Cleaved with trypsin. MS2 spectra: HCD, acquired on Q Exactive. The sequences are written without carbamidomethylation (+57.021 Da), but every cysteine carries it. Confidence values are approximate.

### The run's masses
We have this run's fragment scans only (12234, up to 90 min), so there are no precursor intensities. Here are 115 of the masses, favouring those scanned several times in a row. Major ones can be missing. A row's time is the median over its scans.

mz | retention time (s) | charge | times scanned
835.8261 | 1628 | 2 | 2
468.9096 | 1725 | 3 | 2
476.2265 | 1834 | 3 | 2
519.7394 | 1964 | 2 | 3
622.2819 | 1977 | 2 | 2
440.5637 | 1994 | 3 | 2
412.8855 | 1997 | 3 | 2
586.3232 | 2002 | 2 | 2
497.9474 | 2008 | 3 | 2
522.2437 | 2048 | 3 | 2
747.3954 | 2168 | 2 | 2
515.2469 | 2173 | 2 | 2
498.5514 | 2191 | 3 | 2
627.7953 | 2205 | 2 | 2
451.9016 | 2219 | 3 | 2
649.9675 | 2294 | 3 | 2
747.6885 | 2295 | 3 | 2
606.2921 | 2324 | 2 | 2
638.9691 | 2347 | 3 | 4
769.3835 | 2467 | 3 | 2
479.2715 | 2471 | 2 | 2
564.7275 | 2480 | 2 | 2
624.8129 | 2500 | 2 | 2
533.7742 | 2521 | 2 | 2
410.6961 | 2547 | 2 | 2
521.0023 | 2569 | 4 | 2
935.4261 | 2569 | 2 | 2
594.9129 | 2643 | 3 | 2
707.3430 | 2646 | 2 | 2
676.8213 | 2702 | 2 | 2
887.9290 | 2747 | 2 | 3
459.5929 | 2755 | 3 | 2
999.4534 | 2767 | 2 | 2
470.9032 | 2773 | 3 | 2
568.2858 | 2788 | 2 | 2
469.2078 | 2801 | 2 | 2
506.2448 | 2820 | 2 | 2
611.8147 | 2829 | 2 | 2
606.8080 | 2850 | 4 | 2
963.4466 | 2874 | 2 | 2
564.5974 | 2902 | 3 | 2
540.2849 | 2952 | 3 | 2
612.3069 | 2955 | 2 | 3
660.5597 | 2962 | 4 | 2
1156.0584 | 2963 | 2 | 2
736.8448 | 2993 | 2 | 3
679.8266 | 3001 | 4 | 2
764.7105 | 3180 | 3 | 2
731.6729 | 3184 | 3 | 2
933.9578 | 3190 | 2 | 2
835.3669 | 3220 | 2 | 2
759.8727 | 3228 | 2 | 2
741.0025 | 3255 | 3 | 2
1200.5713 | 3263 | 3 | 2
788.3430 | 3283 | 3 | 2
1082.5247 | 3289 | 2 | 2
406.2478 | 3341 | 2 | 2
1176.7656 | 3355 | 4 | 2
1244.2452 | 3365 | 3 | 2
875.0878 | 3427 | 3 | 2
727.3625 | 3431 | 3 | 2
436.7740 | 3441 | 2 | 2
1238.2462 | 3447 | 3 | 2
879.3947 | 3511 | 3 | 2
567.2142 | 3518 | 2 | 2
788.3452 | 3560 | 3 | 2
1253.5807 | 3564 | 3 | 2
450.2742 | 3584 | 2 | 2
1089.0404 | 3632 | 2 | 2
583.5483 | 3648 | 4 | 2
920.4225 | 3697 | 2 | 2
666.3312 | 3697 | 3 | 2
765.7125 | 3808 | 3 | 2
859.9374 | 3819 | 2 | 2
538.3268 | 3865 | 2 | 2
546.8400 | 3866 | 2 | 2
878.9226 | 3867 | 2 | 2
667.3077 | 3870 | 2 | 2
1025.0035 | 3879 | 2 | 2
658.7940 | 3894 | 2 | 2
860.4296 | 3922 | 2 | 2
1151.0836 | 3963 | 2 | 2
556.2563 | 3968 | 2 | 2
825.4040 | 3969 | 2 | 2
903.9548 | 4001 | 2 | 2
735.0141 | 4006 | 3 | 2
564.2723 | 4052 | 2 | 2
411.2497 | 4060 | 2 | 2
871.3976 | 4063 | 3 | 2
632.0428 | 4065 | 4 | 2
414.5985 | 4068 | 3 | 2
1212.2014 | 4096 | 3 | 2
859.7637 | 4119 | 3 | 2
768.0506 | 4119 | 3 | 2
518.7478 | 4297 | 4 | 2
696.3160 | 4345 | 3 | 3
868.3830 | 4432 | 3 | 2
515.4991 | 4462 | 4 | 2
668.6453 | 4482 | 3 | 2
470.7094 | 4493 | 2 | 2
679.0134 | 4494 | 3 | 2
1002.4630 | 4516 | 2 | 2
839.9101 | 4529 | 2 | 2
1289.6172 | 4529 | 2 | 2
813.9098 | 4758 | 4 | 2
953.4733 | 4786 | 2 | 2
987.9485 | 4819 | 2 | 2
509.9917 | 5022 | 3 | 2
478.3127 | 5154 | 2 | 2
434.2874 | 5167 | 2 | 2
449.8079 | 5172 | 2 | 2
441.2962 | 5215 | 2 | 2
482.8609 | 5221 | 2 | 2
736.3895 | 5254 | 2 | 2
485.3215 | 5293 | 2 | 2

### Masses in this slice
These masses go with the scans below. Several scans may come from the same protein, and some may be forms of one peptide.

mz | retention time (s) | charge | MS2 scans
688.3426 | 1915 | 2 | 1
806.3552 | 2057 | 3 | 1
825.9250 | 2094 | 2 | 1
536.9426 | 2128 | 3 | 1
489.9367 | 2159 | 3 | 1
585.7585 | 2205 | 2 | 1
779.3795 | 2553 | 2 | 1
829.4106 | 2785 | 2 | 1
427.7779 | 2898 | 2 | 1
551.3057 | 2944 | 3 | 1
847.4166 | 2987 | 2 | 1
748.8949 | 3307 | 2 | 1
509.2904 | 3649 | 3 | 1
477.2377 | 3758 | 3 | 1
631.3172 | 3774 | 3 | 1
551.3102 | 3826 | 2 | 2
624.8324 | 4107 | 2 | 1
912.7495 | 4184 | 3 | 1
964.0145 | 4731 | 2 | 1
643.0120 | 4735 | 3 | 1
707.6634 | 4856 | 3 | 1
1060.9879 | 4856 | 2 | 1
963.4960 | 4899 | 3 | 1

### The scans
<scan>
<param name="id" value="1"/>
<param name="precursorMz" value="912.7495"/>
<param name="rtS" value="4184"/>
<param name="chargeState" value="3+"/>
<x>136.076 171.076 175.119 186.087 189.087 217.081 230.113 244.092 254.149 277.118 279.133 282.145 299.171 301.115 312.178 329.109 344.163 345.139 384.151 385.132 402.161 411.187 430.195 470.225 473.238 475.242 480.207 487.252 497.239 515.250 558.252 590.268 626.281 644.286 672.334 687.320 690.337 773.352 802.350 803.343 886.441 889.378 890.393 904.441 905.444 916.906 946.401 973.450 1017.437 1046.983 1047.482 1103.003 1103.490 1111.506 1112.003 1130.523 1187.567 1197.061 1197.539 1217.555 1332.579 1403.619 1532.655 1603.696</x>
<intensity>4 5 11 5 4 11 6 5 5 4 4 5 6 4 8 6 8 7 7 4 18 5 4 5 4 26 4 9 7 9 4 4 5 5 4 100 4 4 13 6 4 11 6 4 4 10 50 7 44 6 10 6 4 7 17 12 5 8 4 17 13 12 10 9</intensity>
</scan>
Suggested sequence: TDQGIEFLTQAEADSLAGSDPDYHR
ID confidence: 0.99
What each peak is:
m/z 136.076: imm Y
m/z 175.119: y1
m/z 186.087: internal-QG
m/z 189.087: a2
m/z 217.081: b2
m/z 230.113: internal-TQ
m/z 244.092: internal-DQ
m/z 277.118: internal-EF
m/z 299.171: internal-QGI
m/z 301.115: internal-DQG
m/z 312.178: y2
m/z 344.163: y5^2
m/z 345.139: b3
m/z 384.151: b4-H2O
m/z 385.132: b4-NH3
m/z 402.161: b4
m/z 430.195: internal-TQAE
m/z 475.242: y3
m/z 487.252: a5
m/z 497.239: b5-H2O
m/z 515.250: b5
m/z 590.268: y4
m/z 626.281: b6-H2O
m/z 644.286: b6
m/z 687.320: y5
m/z 773.352: b7-H2O
m/z 802.350: y6
m/z 889.378: y7
m/z 904.441: b8
m/z 916.906: y17^2
m/z 946.401: y8
m/z 973.450: y18^2
m/z 1017.437: y9
m/z 1046.983: y19^2
m/z 1047.482: y19^2+i
m/z 1111.506: y20^2
m/z 1112.003: y20^2+i
m/z 1130.523: y10
m/z 1187.567: b11-NH3
m/z 1217.555: y11
m/z 1332.579: y12
m/z 1403.619: y13
m/z 1532.655: y14
m/z 1603.696: y15

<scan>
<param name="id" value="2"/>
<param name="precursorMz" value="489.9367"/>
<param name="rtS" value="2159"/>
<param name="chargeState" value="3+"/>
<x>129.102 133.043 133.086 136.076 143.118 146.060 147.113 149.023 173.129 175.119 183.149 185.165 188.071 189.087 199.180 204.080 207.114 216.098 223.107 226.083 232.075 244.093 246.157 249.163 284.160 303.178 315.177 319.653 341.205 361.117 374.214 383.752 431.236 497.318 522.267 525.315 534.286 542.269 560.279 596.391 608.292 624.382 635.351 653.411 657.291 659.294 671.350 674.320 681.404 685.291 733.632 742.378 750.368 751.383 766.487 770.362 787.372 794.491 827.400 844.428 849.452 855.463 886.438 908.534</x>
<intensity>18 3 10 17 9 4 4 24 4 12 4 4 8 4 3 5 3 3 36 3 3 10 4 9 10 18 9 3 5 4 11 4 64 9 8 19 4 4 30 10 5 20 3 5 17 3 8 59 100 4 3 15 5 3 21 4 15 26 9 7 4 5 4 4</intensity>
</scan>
Suggested sequence: TGRPLVGINEGAGAR
ID confidence: 0.99
What each peak is:
m/z 175.119: y1
m/z 216.098: internal-NE-CO
m/z 226.083: internal-NE-H2O
m/z 244.093: internal-NE
m/z 246.157: y2
m/z 303.178: y3
m/z 315.177: b3
m/z 341.205: b7^2
m/z 374.214: y4
m/z 431.236: y5
m/z 497.318: a5
m/z 525.315: b5
m/z 542.269: y6-H2O
m/z 560.279: y6
m/z 596.391: a6
m/z 624.382: b6
m/z 653.411: a7
m/z 657.291: y7-NH3
m/z 674.320: y7
m/z 681.404: b7
m/z 794.491: b8
m/z 827.400: y9-NH3
m/z 844.428: y9
m/z 908.534: b9

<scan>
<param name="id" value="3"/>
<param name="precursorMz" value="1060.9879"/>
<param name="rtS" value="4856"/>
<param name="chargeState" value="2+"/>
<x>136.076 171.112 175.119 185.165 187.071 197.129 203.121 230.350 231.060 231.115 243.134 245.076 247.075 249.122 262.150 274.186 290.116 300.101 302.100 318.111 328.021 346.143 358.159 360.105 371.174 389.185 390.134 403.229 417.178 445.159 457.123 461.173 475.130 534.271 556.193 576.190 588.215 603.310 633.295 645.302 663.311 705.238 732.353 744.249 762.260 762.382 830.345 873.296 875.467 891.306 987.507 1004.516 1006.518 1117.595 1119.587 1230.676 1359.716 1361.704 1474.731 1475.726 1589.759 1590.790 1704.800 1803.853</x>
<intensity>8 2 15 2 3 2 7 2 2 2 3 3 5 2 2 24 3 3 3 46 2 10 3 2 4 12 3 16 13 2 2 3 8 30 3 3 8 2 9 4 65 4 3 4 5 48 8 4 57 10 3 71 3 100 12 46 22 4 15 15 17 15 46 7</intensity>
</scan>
Suggested sequence: ADMVDDDEILELVEMEVR
ID confidence: 0.99
What each peak is:
m/z 175.119: y1
m/z 187.071: b2
m/z 203.121: internal-MV-CO
m/z 231.060: internal-DD
m/z 231.115: internal-MV
m/z 243.134: internal-EI
m/z 245.076: internal-DE
m/z 247.075: internal-DM
m/z 274.186: y2
m/z 290.116: a3
m/z 300.101: b3-H2O
m/z 318.111: b3
m/z 346.143: internal-DMV
m/z 358.159: internal-DEI
m/z 360.105: internal-DDE
m/z 389.185: a4
m/z 390.134: internal-EME
m/z 403.229: y3
m/z 417.178: b4
m/z 445.159: internal-VDDD
m/z 461.173: internal-DMVD
m/z 475.130: internal-DDDE
m/z 534.271: y4
m/z 645.302: y5-H2O
m/z 663.311: y5
m/z 744.249: b7-H2O
m/z 762.260: b7
m/z 762.382: y6
m/z 873.296: b8-H2O
m/z 875.467: y7
m/z 891.306: b8
m/z 1004.516: y8
m/z 1117.595: y9
m/z 1230.676: y10
m/z 1359.716: y11
m/z 1474.731: y12
m/z 1475.726: y12+i
m/z 1589.759: y13
m/z 1704.800: y14
m/z 1803.853: y15

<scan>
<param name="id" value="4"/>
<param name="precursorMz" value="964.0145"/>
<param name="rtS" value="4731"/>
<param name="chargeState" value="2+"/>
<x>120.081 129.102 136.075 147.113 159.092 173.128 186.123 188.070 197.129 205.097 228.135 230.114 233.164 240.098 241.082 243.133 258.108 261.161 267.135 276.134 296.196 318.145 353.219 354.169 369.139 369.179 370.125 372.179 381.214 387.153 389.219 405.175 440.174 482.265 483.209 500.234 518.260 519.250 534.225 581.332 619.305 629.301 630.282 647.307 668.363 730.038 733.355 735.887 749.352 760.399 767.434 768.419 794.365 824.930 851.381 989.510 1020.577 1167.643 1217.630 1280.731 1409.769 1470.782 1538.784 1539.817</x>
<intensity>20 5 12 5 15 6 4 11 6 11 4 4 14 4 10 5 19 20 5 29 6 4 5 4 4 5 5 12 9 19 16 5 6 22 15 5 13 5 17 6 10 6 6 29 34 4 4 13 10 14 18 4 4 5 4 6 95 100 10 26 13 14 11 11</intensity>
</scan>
Suggested sequence: IFQEEIFGPVVSVTSFK
ID confidence: 0.99
What each peak is:
m/z 120.081: imm F
m/z 129.102: y1-H2O
m/z 147.113: y1
m/z 197.129: internal-PV
m/z 205.097: internal-FG
m/z 230.114: internal-QE-CO
m/z 233.164: a2
m/z 240.098: internal-QE-H2O
m/z 243.133: internal-EI
m/z 258.108: internal-QE
m/z 261.161: b2
m/z 276.134: internal-FQ
m/z 296.196: internal-PVV
m/z 353.219: internal-GPVV
m/z 354.169: internal-EEI-H2O
m/z 369.139: internal-QEE-H2O
m/z 372.179: internal-EEI
m/z 381.214: y3
m/z 387.153: internal-QEE
m/z 389.219: b3
m/z 405.175: internal-FQE
m/z 482.265: y4
m/z 500.234: internal-QEEI
m/z 518.260: b4
m/z 519.250: internal-EEIF
m/z 581.332: y5
m/z 629.301: b5-H2O
m/z 630.282: b5-NH3
m/z 647.307: b5
m/z 668.363: y6
m/z 760.399: b6
m/z 767.434: y7
m/z 824.930: y15-H2O^2
m/z 1020.577: y10
m/z 1167.643: y11
m/z 1280.731: y12
m/z 1409.769: y13

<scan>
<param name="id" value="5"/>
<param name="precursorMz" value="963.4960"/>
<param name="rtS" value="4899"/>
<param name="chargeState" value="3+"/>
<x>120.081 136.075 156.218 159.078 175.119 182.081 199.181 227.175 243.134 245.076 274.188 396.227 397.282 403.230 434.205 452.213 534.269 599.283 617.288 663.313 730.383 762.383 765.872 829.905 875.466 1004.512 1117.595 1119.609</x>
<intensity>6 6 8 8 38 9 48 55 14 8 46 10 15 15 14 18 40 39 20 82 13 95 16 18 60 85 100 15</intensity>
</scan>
Against scan 3, this peptide measures about 767.50 Da heavier. Shared peaks include scan 3's y2, y3, y4, y5, y6, y7, y8 and y9.
Suggested sequence: ILVALNKADM[Oxidation]VDDDEILELVEMEVR
ID confidence: 0.99
What each peak is:
m/z 175.119: y1
m/z 199.181: a2
m/z 227.175: b2
m/z 243.134: internal-EI
m/z 245.076: internal-DE
m/z 274.188: y2
m/z 397.282: b4
m/z 403.230: y3
m/z 534.269: y4
m/z 663.313: y5
m/z 762.383: y6
m/z 829.905: b15^2
m/z 875.466: y7
m/z 1004.512: y8
m/z 1117.595: y9

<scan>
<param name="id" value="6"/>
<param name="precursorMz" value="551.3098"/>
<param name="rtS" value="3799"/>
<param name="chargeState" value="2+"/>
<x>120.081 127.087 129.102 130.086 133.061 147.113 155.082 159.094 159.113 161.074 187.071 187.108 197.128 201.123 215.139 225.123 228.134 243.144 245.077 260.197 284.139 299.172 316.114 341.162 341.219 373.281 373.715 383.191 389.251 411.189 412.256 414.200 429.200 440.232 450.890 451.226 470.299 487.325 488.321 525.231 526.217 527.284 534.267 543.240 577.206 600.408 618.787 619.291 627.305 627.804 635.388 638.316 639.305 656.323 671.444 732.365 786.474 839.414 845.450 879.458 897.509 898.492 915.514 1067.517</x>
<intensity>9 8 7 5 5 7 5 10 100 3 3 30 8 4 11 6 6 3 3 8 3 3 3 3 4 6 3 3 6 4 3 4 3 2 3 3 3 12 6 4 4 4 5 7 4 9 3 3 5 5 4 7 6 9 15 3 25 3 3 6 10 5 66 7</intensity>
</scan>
Suggested sequence: SVEDALNILK
ID confidence: 0.99
What each peak is:
m/z 129.102: y1-H2O
m/z 130.086: y1-NH3
m/z 147.113: y1
m/z 159.113: a2
m/z 187.071: internal-DA
m/z 187.108: b2
m/z 228.134: internal-LN
m/z 245.077: internal-ED
m/z 260.197: y2
m/z 299.172: internal-ALN
m/z 316.114: internal-EDA
m/z 341.219: internal-LNI
m/z 373.281: y3
m/z 412.256: internal-ALNI
m/z 414.200: internal-DALN
m/z 429.200: internal-EDAL
m/z 470.299: y4-NH3
m/z 487.325: y4
m/z 600.408: y5
m/z 671.444: y6
m/z 786.474: y7
m/z 897.509: y8-H2O
m/z 898.492: y8-NH3
m/z 915.514: y8

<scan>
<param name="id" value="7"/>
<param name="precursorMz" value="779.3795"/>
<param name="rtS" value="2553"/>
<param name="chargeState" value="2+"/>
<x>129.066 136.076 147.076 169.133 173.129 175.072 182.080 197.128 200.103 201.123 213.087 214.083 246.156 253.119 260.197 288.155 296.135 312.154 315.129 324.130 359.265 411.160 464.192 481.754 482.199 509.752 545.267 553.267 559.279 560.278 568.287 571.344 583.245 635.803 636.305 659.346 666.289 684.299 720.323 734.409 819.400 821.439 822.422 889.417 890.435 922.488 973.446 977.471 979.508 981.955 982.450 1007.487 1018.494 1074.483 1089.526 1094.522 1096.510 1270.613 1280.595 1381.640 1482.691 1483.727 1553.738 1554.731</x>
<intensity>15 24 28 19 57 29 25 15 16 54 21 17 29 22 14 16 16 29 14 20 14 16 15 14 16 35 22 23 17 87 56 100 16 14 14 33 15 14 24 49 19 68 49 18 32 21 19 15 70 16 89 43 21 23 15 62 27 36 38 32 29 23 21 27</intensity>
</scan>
Suggested sequence: SLSPVEQEHVAQAY
ID confidence: 0.70
What each peak is:
m/z 136.076: imm Y
m/z 173.129: a2
m/z 182.080: y1
m/z 201.123: b2
m/z 253.119: y2
m/z 288.155: b3
m/z 545.267: b10-NH3^2
m/z 635.803: y11^2
m/z 636.305: y11^2+i
m/z 1007.487: b9
m/z 1074.483: y9
m/z 1089.526: b10-NH3
m/z 1270.613: y11

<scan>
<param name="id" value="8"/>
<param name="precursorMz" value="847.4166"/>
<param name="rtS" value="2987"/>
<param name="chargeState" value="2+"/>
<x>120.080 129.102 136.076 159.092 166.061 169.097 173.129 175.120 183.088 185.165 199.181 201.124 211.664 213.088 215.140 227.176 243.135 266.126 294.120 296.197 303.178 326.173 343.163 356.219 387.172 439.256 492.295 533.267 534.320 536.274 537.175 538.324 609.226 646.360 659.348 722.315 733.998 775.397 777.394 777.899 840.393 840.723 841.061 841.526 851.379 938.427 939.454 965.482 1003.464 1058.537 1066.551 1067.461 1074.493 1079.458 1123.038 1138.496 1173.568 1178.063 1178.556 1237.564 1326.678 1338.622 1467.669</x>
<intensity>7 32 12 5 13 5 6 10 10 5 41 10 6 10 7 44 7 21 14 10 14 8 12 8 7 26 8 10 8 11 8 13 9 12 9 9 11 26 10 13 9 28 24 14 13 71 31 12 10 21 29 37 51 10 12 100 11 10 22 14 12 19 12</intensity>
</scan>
Suggested sequence: LLETVAESDEALM[Oxidation]EK
ID confidence: 0.99
What each peak is:
m/z 129.102: y1-H2O
m/z 199.181: a2
m/z 227.176: b2
m/z 356.219: b3
m/z 439.256: b4-H2O
m/z 536.274: y4
m/z 538.324: b5-H2O
m/z 851.379: y7
m/z 938.427: y8
m/z 1003.464: y9-CH4SO
m/z 1067.461: y9
m/z 1074.493: y10-CH4SO
m/z 1138.496: y10
m/z 1173.568: y11-CH4SO
m/z 1237.564: y11
m/z 1338.622: y12
m/z 1467.669: y13

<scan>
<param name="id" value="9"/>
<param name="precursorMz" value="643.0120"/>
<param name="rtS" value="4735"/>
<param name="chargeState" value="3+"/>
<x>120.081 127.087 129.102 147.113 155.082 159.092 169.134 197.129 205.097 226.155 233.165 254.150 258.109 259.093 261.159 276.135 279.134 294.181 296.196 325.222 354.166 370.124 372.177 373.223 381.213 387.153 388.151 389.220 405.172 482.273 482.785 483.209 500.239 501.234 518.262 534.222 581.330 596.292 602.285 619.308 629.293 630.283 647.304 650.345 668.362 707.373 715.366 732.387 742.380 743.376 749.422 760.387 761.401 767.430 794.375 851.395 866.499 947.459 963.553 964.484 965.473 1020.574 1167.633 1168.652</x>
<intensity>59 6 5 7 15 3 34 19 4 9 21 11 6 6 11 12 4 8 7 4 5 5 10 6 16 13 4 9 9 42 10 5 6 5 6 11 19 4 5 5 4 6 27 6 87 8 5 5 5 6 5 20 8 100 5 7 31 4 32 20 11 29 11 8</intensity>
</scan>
The same neutral mass as scan 4, at another charge and at about the same time. The peaks in common include scan 4's b6, y1, y3, y5, y6, y7, y10 and y11.
Suggested sequence: IFQEEIFGPVVSVTSFK
ID confidence: 0.99
What each peak is:
m/z 120.081: imm F
m/z 127.087: internal-GP-CO
m/z 129.102: y1-H2O
m/z 147.113: y1
m/z 155.082: internal-GP
m/z 169.134: internal-PV-CO
m/z 197.129: internal-PV
m/z 205.097: internal-FG
m/z 233.165: a2
m/z 254.150: internal-GPV
m/z 258.109: internal-QE
m/z 259.093: internal-EE
m/z 261.159: b2
m/z 276.135: internal-FQ
m/z 294.181: y2
m/z 296.196: internal-PVV
m/z 354.166: internal-EEI-H2O
m/z 372.177: internal-EEI
m/z 381.213: y3
m/z 387.153: internal-QEE
m/z 389.220: b3
m/z 500.239: internal-QEEI
m/z 501.234: b4-NH3
m/z 518.262: b4
m/z 534.222: internal-FQEE
m/z 581.330: y5
m/z 619.308: a5
m/z 629.293: b5-H2O
m/z 630.283: b5-NH3
m/z 647.304: b5
m/z 650.345: y6-H2O
m/z 668.362: y6
m/z 742.380: b6-H2O
m/z 749.422: y7-H2O
m/z 760.387: b6
m/z 761.401: y14-NH3^2
m/z 767.430: y7
m/z 866.499: y8
m/z 947.459: b8-NH3
m/z 963.553: y9
m/z 964.484: b8
m/z 1020.574: y10
m/z 1167.633: y11

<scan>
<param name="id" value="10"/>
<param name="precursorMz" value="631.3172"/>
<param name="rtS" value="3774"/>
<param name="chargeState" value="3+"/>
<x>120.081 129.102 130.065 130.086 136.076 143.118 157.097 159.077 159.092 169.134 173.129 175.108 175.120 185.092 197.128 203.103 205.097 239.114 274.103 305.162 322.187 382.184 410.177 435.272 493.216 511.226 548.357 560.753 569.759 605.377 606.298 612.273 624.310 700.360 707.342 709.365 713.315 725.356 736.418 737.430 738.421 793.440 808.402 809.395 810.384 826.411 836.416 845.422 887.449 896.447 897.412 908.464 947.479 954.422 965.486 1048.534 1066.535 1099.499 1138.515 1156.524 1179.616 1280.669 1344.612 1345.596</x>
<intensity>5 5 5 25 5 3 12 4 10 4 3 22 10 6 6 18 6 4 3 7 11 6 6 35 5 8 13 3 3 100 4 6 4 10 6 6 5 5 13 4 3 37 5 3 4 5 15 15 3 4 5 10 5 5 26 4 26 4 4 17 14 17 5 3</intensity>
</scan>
Suggested sequence: TTSNAHTLTGDGMGIIFR
ID confidence: 0.99
What each peak is:
m/z 120.081: imm F
m/z 159.077: internal-TG
m/z 175.108: a2
m/z 175.120: y1
m/z 185.092: b2-H2O
m/z 203.103: b2
m/z 239.114: internal-HT
m/z 274.103: internal-TGD
m/z 305.162: y2-NH3
m/z 322.187: y2
m/z 410.177: internal-SNAH
m/z 435.272: y3
m/z 548.357: y4
m/z 569.759: b12-H2O^2
m/z 605.377: y5
m/z 612.273: b6
m/z 700.360: y13-H2O^2
m/z 709.365: y13^2
m/z 713.315: b7
m/z 736.418: y6
m/z 793.440: y7
m/z 808.402: b8-H2O
m/z 826.411: b8
m/z 836.416: y16-H2O^2
m/z 845.422: y16^2
m/z 908.464: y8
m/z 947.479: y9-H2O
m/z 965.486: y9
m/z 1048.534: y10-H2O
m/z 1066.535: y10
m/z 1099.499: b11
m/z 1138.515: b12-H2O
m/z 1156.524: b12
m/z 1179.616: y11
m/z 1280.669: y12

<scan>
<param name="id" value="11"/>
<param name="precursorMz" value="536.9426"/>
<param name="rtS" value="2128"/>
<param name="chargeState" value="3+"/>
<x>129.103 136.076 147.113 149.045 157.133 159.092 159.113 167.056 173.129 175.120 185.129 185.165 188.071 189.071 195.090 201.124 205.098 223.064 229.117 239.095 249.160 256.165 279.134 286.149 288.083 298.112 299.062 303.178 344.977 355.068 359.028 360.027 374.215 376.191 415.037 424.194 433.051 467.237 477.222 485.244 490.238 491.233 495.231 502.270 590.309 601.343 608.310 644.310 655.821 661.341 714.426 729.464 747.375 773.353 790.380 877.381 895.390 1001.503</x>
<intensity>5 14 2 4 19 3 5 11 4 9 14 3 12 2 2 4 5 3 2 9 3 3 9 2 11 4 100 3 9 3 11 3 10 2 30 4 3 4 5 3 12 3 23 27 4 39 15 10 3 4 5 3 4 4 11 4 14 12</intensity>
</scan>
Suggested sequence: GHSAAAIN[Deamidated]GDIVQAQR
ID confidence: 0.90
What each peak is:
m/z 175.120: y1
m/z 195.090: b2
m/z 256.165: internal-AAI
m/z 286.149: y2-NH3
m/z 288.083: internal-N[Deamidated]GD
m/z 303.178: y2
m/z 374.215: y3
m/z 424.194: b5
m/z 467.237: a6
m/z 477.222: b6-H2O
m/z 485.244: y4-NH3
m/z 495.231: b6
m/z 502.270: y4
m/z 590.309: b7-H2O
m/z 601.343: y5
m/z 608.310: b7
m/z 714.426: y6
m/z 877.381: b10-H2O
m/z 895.390: b10
m/z 1001.503: y9

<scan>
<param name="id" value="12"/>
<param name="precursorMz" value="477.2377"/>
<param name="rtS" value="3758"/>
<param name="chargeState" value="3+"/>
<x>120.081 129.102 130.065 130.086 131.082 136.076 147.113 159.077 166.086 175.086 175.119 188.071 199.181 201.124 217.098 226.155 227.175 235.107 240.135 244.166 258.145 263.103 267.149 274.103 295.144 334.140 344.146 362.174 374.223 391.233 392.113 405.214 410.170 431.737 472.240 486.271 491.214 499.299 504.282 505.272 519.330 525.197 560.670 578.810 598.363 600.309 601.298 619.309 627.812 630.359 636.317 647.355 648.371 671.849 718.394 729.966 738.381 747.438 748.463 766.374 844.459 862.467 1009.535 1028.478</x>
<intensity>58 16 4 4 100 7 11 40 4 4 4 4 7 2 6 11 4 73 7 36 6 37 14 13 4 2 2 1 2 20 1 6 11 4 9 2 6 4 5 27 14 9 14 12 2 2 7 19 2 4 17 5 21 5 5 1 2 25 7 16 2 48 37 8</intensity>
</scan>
Suggested sequence: SADFFDVEKFPK
ID confidence: 0.99
What each peak is:
m/z 120.081: imm F
m/z 129.102: y1-H2O
m/z 130.086: y1-NH3
m/z 131.082: a2
m/z 147.113: y1
m/z 159.077: b2
m/z 226.155: y2-H2O
m/z 235.107: internal-DF-CO
m/z 240.135: internal-EK-H2O
m/z 244.166: y2
m/z 258.145: internal-EK
m/z 263.103: internal-DF
m/z 267.149: internal-FF-CO
m/z 274.103: b3
m/z 295.144: internal-FF
m/z 334.140: internal-ADF
m/z 344.146: internal-DVE
m/z 362.174: internal-FDV
m/z 374.223: y6^2
m/z 391.233: y3
m/z 405.214: internal-EKF
m/z 410.170: internal-DFF
m/z 431.737: y7^2
m/z 472.240: internal-DVEK
m/z 491.214: internal-FDVE
m/z 504.282: internal-VEKF
m/z 505.272: y8^2
m/z 519.330: y4
m/z 525.197: internal-DFFD
m/z 578.810: y9^2
m/z 630.359: y5-H2O
m/z 636.317: y10^2
m/z 648.371: y5
m/z 747.438: y6
m/z 844.459: y7-H2O
m/z 862.467: y7
m/z 1009.535: y8

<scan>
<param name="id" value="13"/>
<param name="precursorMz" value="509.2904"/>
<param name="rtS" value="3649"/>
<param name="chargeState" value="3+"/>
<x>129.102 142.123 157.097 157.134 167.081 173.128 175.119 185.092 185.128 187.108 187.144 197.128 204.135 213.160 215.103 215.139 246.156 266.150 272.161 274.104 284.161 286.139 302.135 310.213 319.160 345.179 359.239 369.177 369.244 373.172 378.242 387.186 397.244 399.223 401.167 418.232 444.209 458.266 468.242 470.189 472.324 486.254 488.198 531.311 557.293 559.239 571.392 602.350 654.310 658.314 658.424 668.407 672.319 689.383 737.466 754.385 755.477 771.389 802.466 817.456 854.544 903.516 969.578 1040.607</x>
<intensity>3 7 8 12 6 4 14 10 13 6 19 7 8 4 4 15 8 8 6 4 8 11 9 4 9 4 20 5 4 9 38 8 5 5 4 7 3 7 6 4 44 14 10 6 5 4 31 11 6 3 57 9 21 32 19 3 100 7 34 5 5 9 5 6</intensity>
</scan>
Suggested sequence: LASDVADVPSVIIAR
ID confidence: 0.99
What each peak is:
m/z 157.097: internal-PS-CO
m/z 157.134: a2
m/z 167.081: internal-PS-H2O
m/z 175.119: y1
m/z 185.092: internal-PS
m/z 185.128: b2
m/z 187.108: internal-SV
m/z 197.128: internal-VP
m/z 213.160: internal-VI
m/z 215.103: internal-DV
m/z 246.156: y2
m/z 266.150: internal-VPS-H2O
m/z 272.161: b3
m/z 274.104: internal-ASD
m/z 284.161: internal-VPS
m/z 286.139: internal-DVA
m/z 302.135: internal-SDV
m/z 359.239: y3
m/z 369.177: b4-H2O
m/z 373.172: internal-ASDV
m/z 378.242: y7^2
m/z 387.186: b4
m/z 397.244: internal-PSVI
m/z 401.167: internal-DVAD
m/z 468.242: b5-H2O
m/z 472.324: y4
m/z 486.254: b5
m/z 557.293: b6
m/z 571.392: y5
m/z 654.310: b7-H2O
m/z 658.424: y6
m/z 672.319: b7
m/z 737.466: y7-H2O
m/z 755.477: y7
m/z 771.389: b8
m/z 854.544: y8
m/z 969.578: y9
m/z 1040.607: y10
Looks chimeric with: LTLSALVDGK/2 at m/z 508.80, with y2 204.135, b2 215.139, y3 319.160, y4 418.232, y5 531.311, y6 602.350, y7 689.383, y8 802.466, y9 903.516

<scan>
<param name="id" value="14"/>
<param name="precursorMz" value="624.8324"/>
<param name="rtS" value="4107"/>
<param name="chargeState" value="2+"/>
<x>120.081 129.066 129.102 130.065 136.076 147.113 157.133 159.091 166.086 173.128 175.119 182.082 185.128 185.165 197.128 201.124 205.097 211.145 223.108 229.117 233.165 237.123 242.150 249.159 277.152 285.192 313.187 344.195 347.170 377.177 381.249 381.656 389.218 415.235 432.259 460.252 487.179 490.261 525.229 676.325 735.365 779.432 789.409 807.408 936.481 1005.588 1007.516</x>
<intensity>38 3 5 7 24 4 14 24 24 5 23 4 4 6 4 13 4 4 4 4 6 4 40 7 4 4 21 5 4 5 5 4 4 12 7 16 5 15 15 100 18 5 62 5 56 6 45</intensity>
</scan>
Suggested sequence: GAIAFLGEISDR
ID confidence: 0.99
What each peak is:
m/z 120.081: imm F
m/z 129.066: b2
m/z 157.133: internal-AI-CO
m/z 173.128: internal-IS-CO
m/z 175.119: y1
m/z 185.128: internal-AI
m/z 201.124: internal-IS
m/z 242.150: b3
m/z 285.192: a4
m/z 313.187: b4
m/z 377.177: y3
m/z 389.218: internal-AFLG
m/z 432.259: a5
m/z 460.252: b5
m/z 490.261: y4
m/z 676.325: y6
m/z 789.409: y7
m/z 936.481: y8
m/z 1007.516: y9

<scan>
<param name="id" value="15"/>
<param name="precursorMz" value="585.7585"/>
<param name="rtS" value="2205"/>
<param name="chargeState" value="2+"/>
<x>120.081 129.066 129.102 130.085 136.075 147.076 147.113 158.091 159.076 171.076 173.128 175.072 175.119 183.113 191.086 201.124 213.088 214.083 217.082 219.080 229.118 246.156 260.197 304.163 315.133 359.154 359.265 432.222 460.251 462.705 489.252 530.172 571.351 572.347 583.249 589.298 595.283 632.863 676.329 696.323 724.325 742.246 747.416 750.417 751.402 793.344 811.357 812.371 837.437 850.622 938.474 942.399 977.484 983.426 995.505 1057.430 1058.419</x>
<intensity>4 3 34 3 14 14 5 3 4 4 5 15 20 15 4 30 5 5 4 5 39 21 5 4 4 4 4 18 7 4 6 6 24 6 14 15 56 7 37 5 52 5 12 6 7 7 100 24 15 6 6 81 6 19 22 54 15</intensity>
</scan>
Suggested sequence: LDMSEYQER
ID confidence: 0.99
What each peak is:
m/z 136.075: imm Y
m/z 158.091: y1-NH3
m/z 175.119: y1
m/z 191.086: internal-MS-CO
m/z 201.124: a2
m/z 217.082: internal-SE
m/z 219.080: internal-MS
m/z 229.118: b2
m/z 304.163: y2
m/z 432.222: y3
m/z 462.705: y7-H2O^2
m/z 595.283: y4
m/z 724.325: y5
m/z 793.344: y6-H2O
m/z 811.357: y6
m/z 942.399: y7
m/z 1057.430: y8

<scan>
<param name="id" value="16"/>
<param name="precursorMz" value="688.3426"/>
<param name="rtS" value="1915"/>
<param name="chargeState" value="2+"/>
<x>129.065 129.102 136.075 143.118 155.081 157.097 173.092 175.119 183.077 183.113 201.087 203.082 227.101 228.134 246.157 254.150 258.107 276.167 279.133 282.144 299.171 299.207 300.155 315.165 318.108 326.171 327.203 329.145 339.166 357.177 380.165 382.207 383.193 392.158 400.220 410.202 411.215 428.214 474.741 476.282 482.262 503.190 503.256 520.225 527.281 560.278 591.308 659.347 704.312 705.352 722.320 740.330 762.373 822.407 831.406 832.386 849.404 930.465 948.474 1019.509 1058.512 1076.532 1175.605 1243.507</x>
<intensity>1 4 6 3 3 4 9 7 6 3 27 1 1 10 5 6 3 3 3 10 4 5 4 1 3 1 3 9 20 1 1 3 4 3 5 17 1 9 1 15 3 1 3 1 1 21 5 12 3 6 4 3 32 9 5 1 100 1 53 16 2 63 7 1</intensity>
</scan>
Suggested sequence: EAVGAVSGNDSLTR
ID confidence: 0.99
What each peak is:
m/z 129.065: internal-GA
m/z 129.102: internal-VG-CO
m/z 157.097: internal-VG
m/z 173.092: a2
m/z 175.119: y1
m/z 183.077: b2-H2O
m/z 201.087: b2
m/z 228.134: internal-AVG
m/z 276.167: y2
m/z 282.144: b3-H2O
m/z 299.171: internal-AVGA
m/z 300.155: b3
m/z 315.165: internal-GAVS
m/z 327.203: internal-VGAV
m/z 339.166: b4-H2O
m/z 357.177: b4
m/z 400.220: a5
m/z 410.202: b5-H2O
m/z 428.214: b5
m/z 474.741: y9^2
m/z 476.282: y4
m/z 527.281: b6
m/z 591.308: y5
m/z 705.352: y6
m/z 762.373: y7
m/z 832.386: y8-NH3
m/z 849.404: y8
m/z 930.465: y9-H2O
m/z 948.474: y9
m/z 1019.509: y10
m/z 1058.512: y11-H2O
m/z 1076.532: y11
m/z 1175.605: y12

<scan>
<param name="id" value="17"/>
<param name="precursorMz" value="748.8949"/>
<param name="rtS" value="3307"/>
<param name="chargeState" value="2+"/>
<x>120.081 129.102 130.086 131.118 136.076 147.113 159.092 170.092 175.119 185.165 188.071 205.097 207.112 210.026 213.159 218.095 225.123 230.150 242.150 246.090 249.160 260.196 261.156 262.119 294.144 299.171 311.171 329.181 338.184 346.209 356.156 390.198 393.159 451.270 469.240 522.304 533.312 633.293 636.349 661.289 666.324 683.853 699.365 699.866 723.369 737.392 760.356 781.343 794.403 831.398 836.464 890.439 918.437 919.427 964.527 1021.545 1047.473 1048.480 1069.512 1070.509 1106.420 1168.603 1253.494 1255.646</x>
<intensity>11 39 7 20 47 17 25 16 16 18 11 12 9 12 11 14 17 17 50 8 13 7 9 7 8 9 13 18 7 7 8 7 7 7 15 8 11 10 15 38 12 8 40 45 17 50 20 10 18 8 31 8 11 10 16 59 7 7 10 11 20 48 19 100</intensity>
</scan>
Suggested sequence: LQSFGQVTNAYIR
ID confidence: 0.99
What each peak is:
m/z 120.081: imm F
m/z 136.076: imm Y
m/z 175.119: y1
m/z 205.097: internal-FG
m/z 225.123: b2-NH3
m/z 242.150: b2
m/z 311.171: b3-H2O
m/z 329.181: b3
m/z 451.270: y3
m/z 522.304: y4
m/z 636.349: y5
m/z 683.853: y12-NH3^2
m/z 737.392: y6
m/z 836.464: y7
m/z 964.527: y8
m/z 1021.545: y9
m/z 1168.603: y10
m/z 1255.646: y11

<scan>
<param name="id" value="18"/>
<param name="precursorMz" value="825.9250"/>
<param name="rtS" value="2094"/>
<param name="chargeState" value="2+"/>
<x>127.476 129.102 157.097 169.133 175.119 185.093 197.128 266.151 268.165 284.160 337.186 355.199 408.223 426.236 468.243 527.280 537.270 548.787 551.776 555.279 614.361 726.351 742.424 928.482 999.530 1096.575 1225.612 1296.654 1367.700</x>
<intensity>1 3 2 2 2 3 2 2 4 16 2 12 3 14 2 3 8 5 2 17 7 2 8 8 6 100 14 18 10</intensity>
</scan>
Suggested sequence: SPVAAEPAGEQPISAAR
ID confidence: 0.99
What each peak is:
m/z 157.097: a2
m/z 169.133: internal-PV-CO
m/z 175.119: y1
m/z 185.093: b2
m/z 197.128: internal-PV
m/z 266.151: b3-H2O
m/z 268.165: internal-PVA
m/z 284.160: b3
m/z 337.186: b4-H2O
m/z 355.199: b4
m/z 408.223: b5-H2O
m/z 426.236: b5
m/z 468.243: internal-EQPI
m/z 527.280: a6
m/z 537.270: b6-H2O
m/z 548.787: y11^2
m/z 555.279: b6
m/z 614.361: y6
m/z 742.424: y7
m/z 928.482: y9
m/z 999.530: y10
m/z 1096.575: y11
m/z 1225.612: y12
m/z 1296.654: y13
m/z 1367.700: y14

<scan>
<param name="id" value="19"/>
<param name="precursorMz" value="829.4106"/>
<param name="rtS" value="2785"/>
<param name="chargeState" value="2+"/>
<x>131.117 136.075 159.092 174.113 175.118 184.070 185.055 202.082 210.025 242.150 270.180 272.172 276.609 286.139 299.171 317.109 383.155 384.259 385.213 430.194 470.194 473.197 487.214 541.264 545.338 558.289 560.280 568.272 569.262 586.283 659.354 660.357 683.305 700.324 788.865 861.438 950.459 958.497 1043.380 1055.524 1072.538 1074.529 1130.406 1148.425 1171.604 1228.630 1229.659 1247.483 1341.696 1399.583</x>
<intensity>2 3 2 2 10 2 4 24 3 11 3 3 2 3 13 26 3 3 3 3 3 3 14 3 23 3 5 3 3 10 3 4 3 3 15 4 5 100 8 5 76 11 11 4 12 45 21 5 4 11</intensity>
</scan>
Suggested sequence: NSDLGVNPSNDGSIIR
ID confidence: 0.99
What each peak is:
m/z 175.118: y1
m/z 184.070: b2-H2O
m/z 185.055: b2-NH3
m/z 202.082: b2
m/z 270.180: internal-LGV
m/z 286.139: internal-DLG
m/z 317.109: b3
m/z 384.259: y3-NH3
m/z 430.194: b4
m/z 470.194: b5-NH3
m/z 487.214: b5
m/z 545.338: y5
m/z 558.289: a6
m/z 568.272: b6-H2O
m/z 569.262: b6-NH3
m/z 586.283: b6
m/z 660.357: y6
m/z 683.305: b7-NH3
m/z 700.324: b7
m/z 861.438: y8
m/z 958.497: y9
m/z 1055.524: y10-NH3
m/z 1072.538: y10
m/z 1171.604: y11
m/z 1228.630: y12
m/z 1341.696: y13

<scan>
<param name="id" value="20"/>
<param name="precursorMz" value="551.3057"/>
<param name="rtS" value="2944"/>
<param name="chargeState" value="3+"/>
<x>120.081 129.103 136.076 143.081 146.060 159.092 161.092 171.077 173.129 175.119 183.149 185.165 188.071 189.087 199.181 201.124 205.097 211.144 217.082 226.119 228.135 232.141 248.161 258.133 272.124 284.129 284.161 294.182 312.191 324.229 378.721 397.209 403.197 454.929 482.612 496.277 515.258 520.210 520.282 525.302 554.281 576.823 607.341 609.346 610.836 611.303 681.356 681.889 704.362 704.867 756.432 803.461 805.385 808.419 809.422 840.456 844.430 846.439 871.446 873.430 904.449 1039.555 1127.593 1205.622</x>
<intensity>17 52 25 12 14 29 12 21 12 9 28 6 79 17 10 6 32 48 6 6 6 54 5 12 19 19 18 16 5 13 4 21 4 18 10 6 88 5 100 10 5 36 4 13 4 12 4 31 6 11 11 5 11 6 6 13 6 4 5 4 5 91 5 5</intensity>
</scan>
Suggested sequence: TSTPIIPADLKPADGR
ID confidence: 0.99
What each peak is:
m/z 161.092: a2
m/z 171.077: b2-H2O
m/z 175.119: y1
m/z 183.149: internal-PI-CO
m/z 189.087: b2
m/z 211.144: internal-PI
m/z 232.141: y2
m/z 258.133: y5^2
m/z 272.124: b3-H2O
m/z 294.182: internal-TPI-H2O
m/z 312.191: internal-TPI
m/z 324.229: internal-PII
m/z 378.721: y7^2
m/z 397.209: internal-IPAD
m/z 454.929: y13^3
m/z 515.258: y5
m/z 520.282: y10^2
m/z 525.302: internal-PADLK
m/z 576.823: y11^2
m/z 609.346: b12-NH3^2
m/z 681.889: y13^2
m/z 756.432: y7
m/z 1039.555: y10

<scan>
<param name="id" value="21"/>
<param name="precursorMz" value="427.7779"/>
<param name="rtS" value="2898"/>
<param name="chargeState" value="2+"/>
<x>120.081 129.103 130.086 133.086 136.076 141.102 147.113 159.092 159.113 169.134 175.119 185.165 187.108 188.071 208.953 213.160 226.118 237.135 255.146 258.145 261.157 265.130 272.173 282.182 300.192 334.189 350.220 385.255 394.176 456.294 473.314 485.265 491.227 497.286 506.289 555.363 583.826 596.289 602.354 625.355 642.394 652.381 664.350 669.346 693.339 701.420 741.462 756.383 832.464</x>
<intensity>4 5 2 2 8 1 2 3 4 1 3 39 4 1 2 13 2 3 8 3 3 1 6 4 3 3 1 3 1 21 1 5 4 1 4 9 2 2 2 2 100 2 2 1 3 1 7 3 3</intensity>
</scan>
Suggested sequence: LVSVALPR
ID confidence: 0.99
What each peak is:
m/z 159.113: internal-VS-CO
m/z 175.119: y1
m/z 185.165: a2
m/z 187.108: internal-VS
m/z 213.160: b2
m/z 255.146: y2-NH3
m/z 258.145: internal-SVA
m/z 272.173: y2
m/z 282.182: b3-H2O
m/z 300.192: b3
m/z 385.255: y3
m/z 456.294: y4
m/z 555.363: y5
m/z 642.394: y6
m/z 741.462: y7

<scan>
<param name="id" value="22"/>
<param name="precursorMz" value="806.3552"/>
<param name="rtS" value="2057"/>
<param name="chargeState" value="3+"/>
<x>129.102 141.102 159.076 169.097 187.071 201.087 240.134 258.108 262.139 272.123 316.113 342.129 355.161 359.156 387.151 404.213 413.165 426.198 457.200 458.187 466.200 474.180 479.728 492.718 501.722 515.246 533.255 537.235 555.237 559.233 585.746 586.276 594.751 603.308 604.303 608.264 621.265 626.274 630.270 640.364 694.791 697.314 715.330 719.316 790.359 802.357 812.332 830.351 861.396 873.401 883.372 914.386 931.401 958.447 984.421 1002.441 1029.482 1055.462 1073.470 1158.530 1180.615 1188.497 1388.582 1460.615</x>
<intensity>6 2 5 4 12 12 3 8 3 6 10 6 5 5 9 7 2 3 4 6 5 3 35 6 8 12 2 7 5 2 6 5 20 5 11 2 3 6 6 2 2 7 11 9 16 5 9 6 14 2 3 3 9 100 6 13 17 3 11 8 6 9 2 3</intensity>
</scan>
Suggested sequence: ADEAKAEDTAADAEAPAADAEAADK
ID confidence: 0.99
What each peak is:
m/z 129.102: y1-H2O
m/z 141.102: internal-AP-CO
m/z 159.076: a2
m/z 169.097: internal-AP
m/z 187.071: b2
m/z 201.087: internal-EA
m/z 240.134: internal-APA
m/z 258.108: internal-AAD
m/z 262.139: y2
m/z 272.123: internal-AEA
m/z 316.113: b3
m/z 355.161: internal-PAAD
m/z 359.156: a4
m/z 387.151: b4
m/z 404.213: y4
m/z 426.198: internal-PAADA
m/z 457.200: b9-H2O^2
m/z 466.200: b9^2
m/z 479.728: y10^2
m/z 492.718: b10-H2O^2
m/z 501.722: b10^2
m/z 515.246: b5
m/z 533.255: y5
m/z 537.235: b11^2
m/z 555.237: internal-PAADAE
m/z 585.746: b12-H2O^2
m/z 586.276: b6
m/z 594.751: b12^2
m/z 604.303: y6
m/z 621.265: b13-H2O^2
m/z 630.270: b13^2
m/z 694.791: b14^2
m/z 697.314: b7-H2O
m/z 715.330: b7
m/z 719.316: y7
m/z 790.359: y8
m/z 802.357: a8
m/z 812.332: b8-H2O
m/z 830.351: b8
m/z 861.396: y9
m/z 914.386: b9-NH3
m/z 931.401: b9
m/z 958.447: y10
m/z 984.421: b10-H2O
m/z 1002.441: b10
m/z 1029.482: y11
m/z 1055.462: b11-H2O
m/z 1073.470: b11
m/z 1158.530: y12
m/z 1188.497: b12
m/z 1388.582: b14

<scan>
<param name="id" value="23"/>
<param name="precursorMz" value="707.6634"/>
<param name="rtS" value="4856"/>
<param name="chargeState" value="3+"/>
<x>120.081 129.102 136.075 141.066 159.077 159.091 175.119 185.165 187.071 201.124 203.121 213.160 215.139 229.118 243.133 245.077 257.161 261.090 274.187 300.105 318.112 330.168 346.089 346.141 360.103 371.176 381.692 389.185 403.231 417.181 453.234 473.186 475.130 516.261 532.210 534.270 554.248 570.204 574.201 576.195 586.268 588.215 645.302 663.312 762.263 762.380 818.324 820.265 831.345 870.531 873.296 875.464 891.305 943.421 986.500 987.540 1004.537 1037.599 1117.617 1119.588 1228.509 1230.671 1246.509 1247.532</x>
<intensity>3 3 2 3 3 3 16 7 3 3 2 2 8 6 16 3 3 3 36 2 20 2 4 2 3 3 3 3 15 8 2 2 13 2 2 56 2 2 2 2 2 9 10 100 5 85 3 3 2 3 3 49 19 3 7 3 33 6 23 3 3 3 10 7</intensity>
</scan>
Same neutral mass as scan 3, in a different charge state and at about the same time. Recurring here: that scan's y1, y2, y3, y4, y5, y6, y7 and y10.
Suggested sequence: ADMVDDDEILELVEMEVR
ID confidence: 0.99
What each peak is:
m/z 159.077: a2
m/z 175.119: y1
m/z 185.165: internal-LV-CO
m/z 187.071: b2
m/z 201.124: internal-VE-CO
m/z 213.160: internal-LV
m/z 215.139: internal-EI-CO
m/z 229.118: internal-VE
m/z 243.133: internal-EI
m/z 245.077: internal-DE
m/z 257.161: y2-NH3
m/z 261.090: internal-EM
m/z 274.187: y2
m/z 300.105: b3-H2O
m/z 318.112: b3
m/z 346.089: internal-DDD
m/z 346.141: internal-DMV
m/z 360.103: internal-DDE
m/z 381.692: y6^2
m/z 389.185: a4
m/z 403.231: y3
m/z 417.181: b4
m/z 473.186: internal-DDEI
m/z 475.130: internal-DDDE
m/z 516.261: y4-H2O
m/z 532.210: b5
m/z 534.270: y4
m/z 645.302: y5-H2O
m/z 663.312: y5
m/z 762.263: b7
m/z 762.380: y6
m/z 873.296: b8-H2O
m/z 875.464: y7
m/z 891.305: b8
m/z 986.500: y8-H2O
m/z 1228.509: b11-H2O
m/z 1230.671: y10
m/z 1246.509: b11

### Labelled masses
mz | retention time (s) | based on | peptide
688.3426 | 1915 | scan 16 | EAVGAVSGNDSLTR
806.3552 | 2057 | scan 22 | ADEAKAEDTAADAEAPAADAEAADK
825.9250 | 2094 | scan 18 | SPVAAEPAGEQPISAAR
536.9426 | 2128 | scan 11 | GHSAAAIN[Deamidated]GDIVQAQR
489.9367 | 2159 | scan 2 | TGRPLVGINEGAGAR
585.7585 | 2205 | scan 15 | LDMSEYQER
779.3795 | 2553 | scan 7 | SLSPVEQEHVAQAY (uncertain)
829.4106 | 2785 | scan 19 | NSDLGVNPSNDGSIIR
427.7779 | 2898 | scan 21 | LVSVALPR
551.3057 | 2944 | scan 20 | TSTPIIPADLKPADGR
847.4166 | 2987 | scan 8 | LLETVAESDEALM[Oxidation]EK
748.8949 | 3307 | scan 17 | LQSFGQVTNAYIR
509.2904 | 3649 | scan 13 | LASDVADVPSVIIAR
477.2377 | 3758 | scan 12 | SADFFDVEKFPK
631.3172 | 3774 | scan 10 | TTSNAHTLTGDGMGIIFR
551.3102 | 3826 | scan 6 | SVEDALNILK
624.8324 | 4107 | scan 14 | GAIAFLGEISDR
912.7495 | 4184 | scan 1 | TDQGIEFLTQAEADSLAGSDPDYHR
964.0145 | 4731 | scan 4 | IFQEEIFGPVVSVTSFK
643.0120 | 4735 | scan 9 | IFQEEIFGPVVSVTSFK
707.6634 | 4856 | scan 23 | ADMVDDDEILELVEMEVR
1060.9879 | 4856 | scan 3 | ADMVDDDEILELVEMEVR
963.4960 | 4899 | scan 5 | ILVALNKADM[Oxidation]VDDDEILELVEMEVR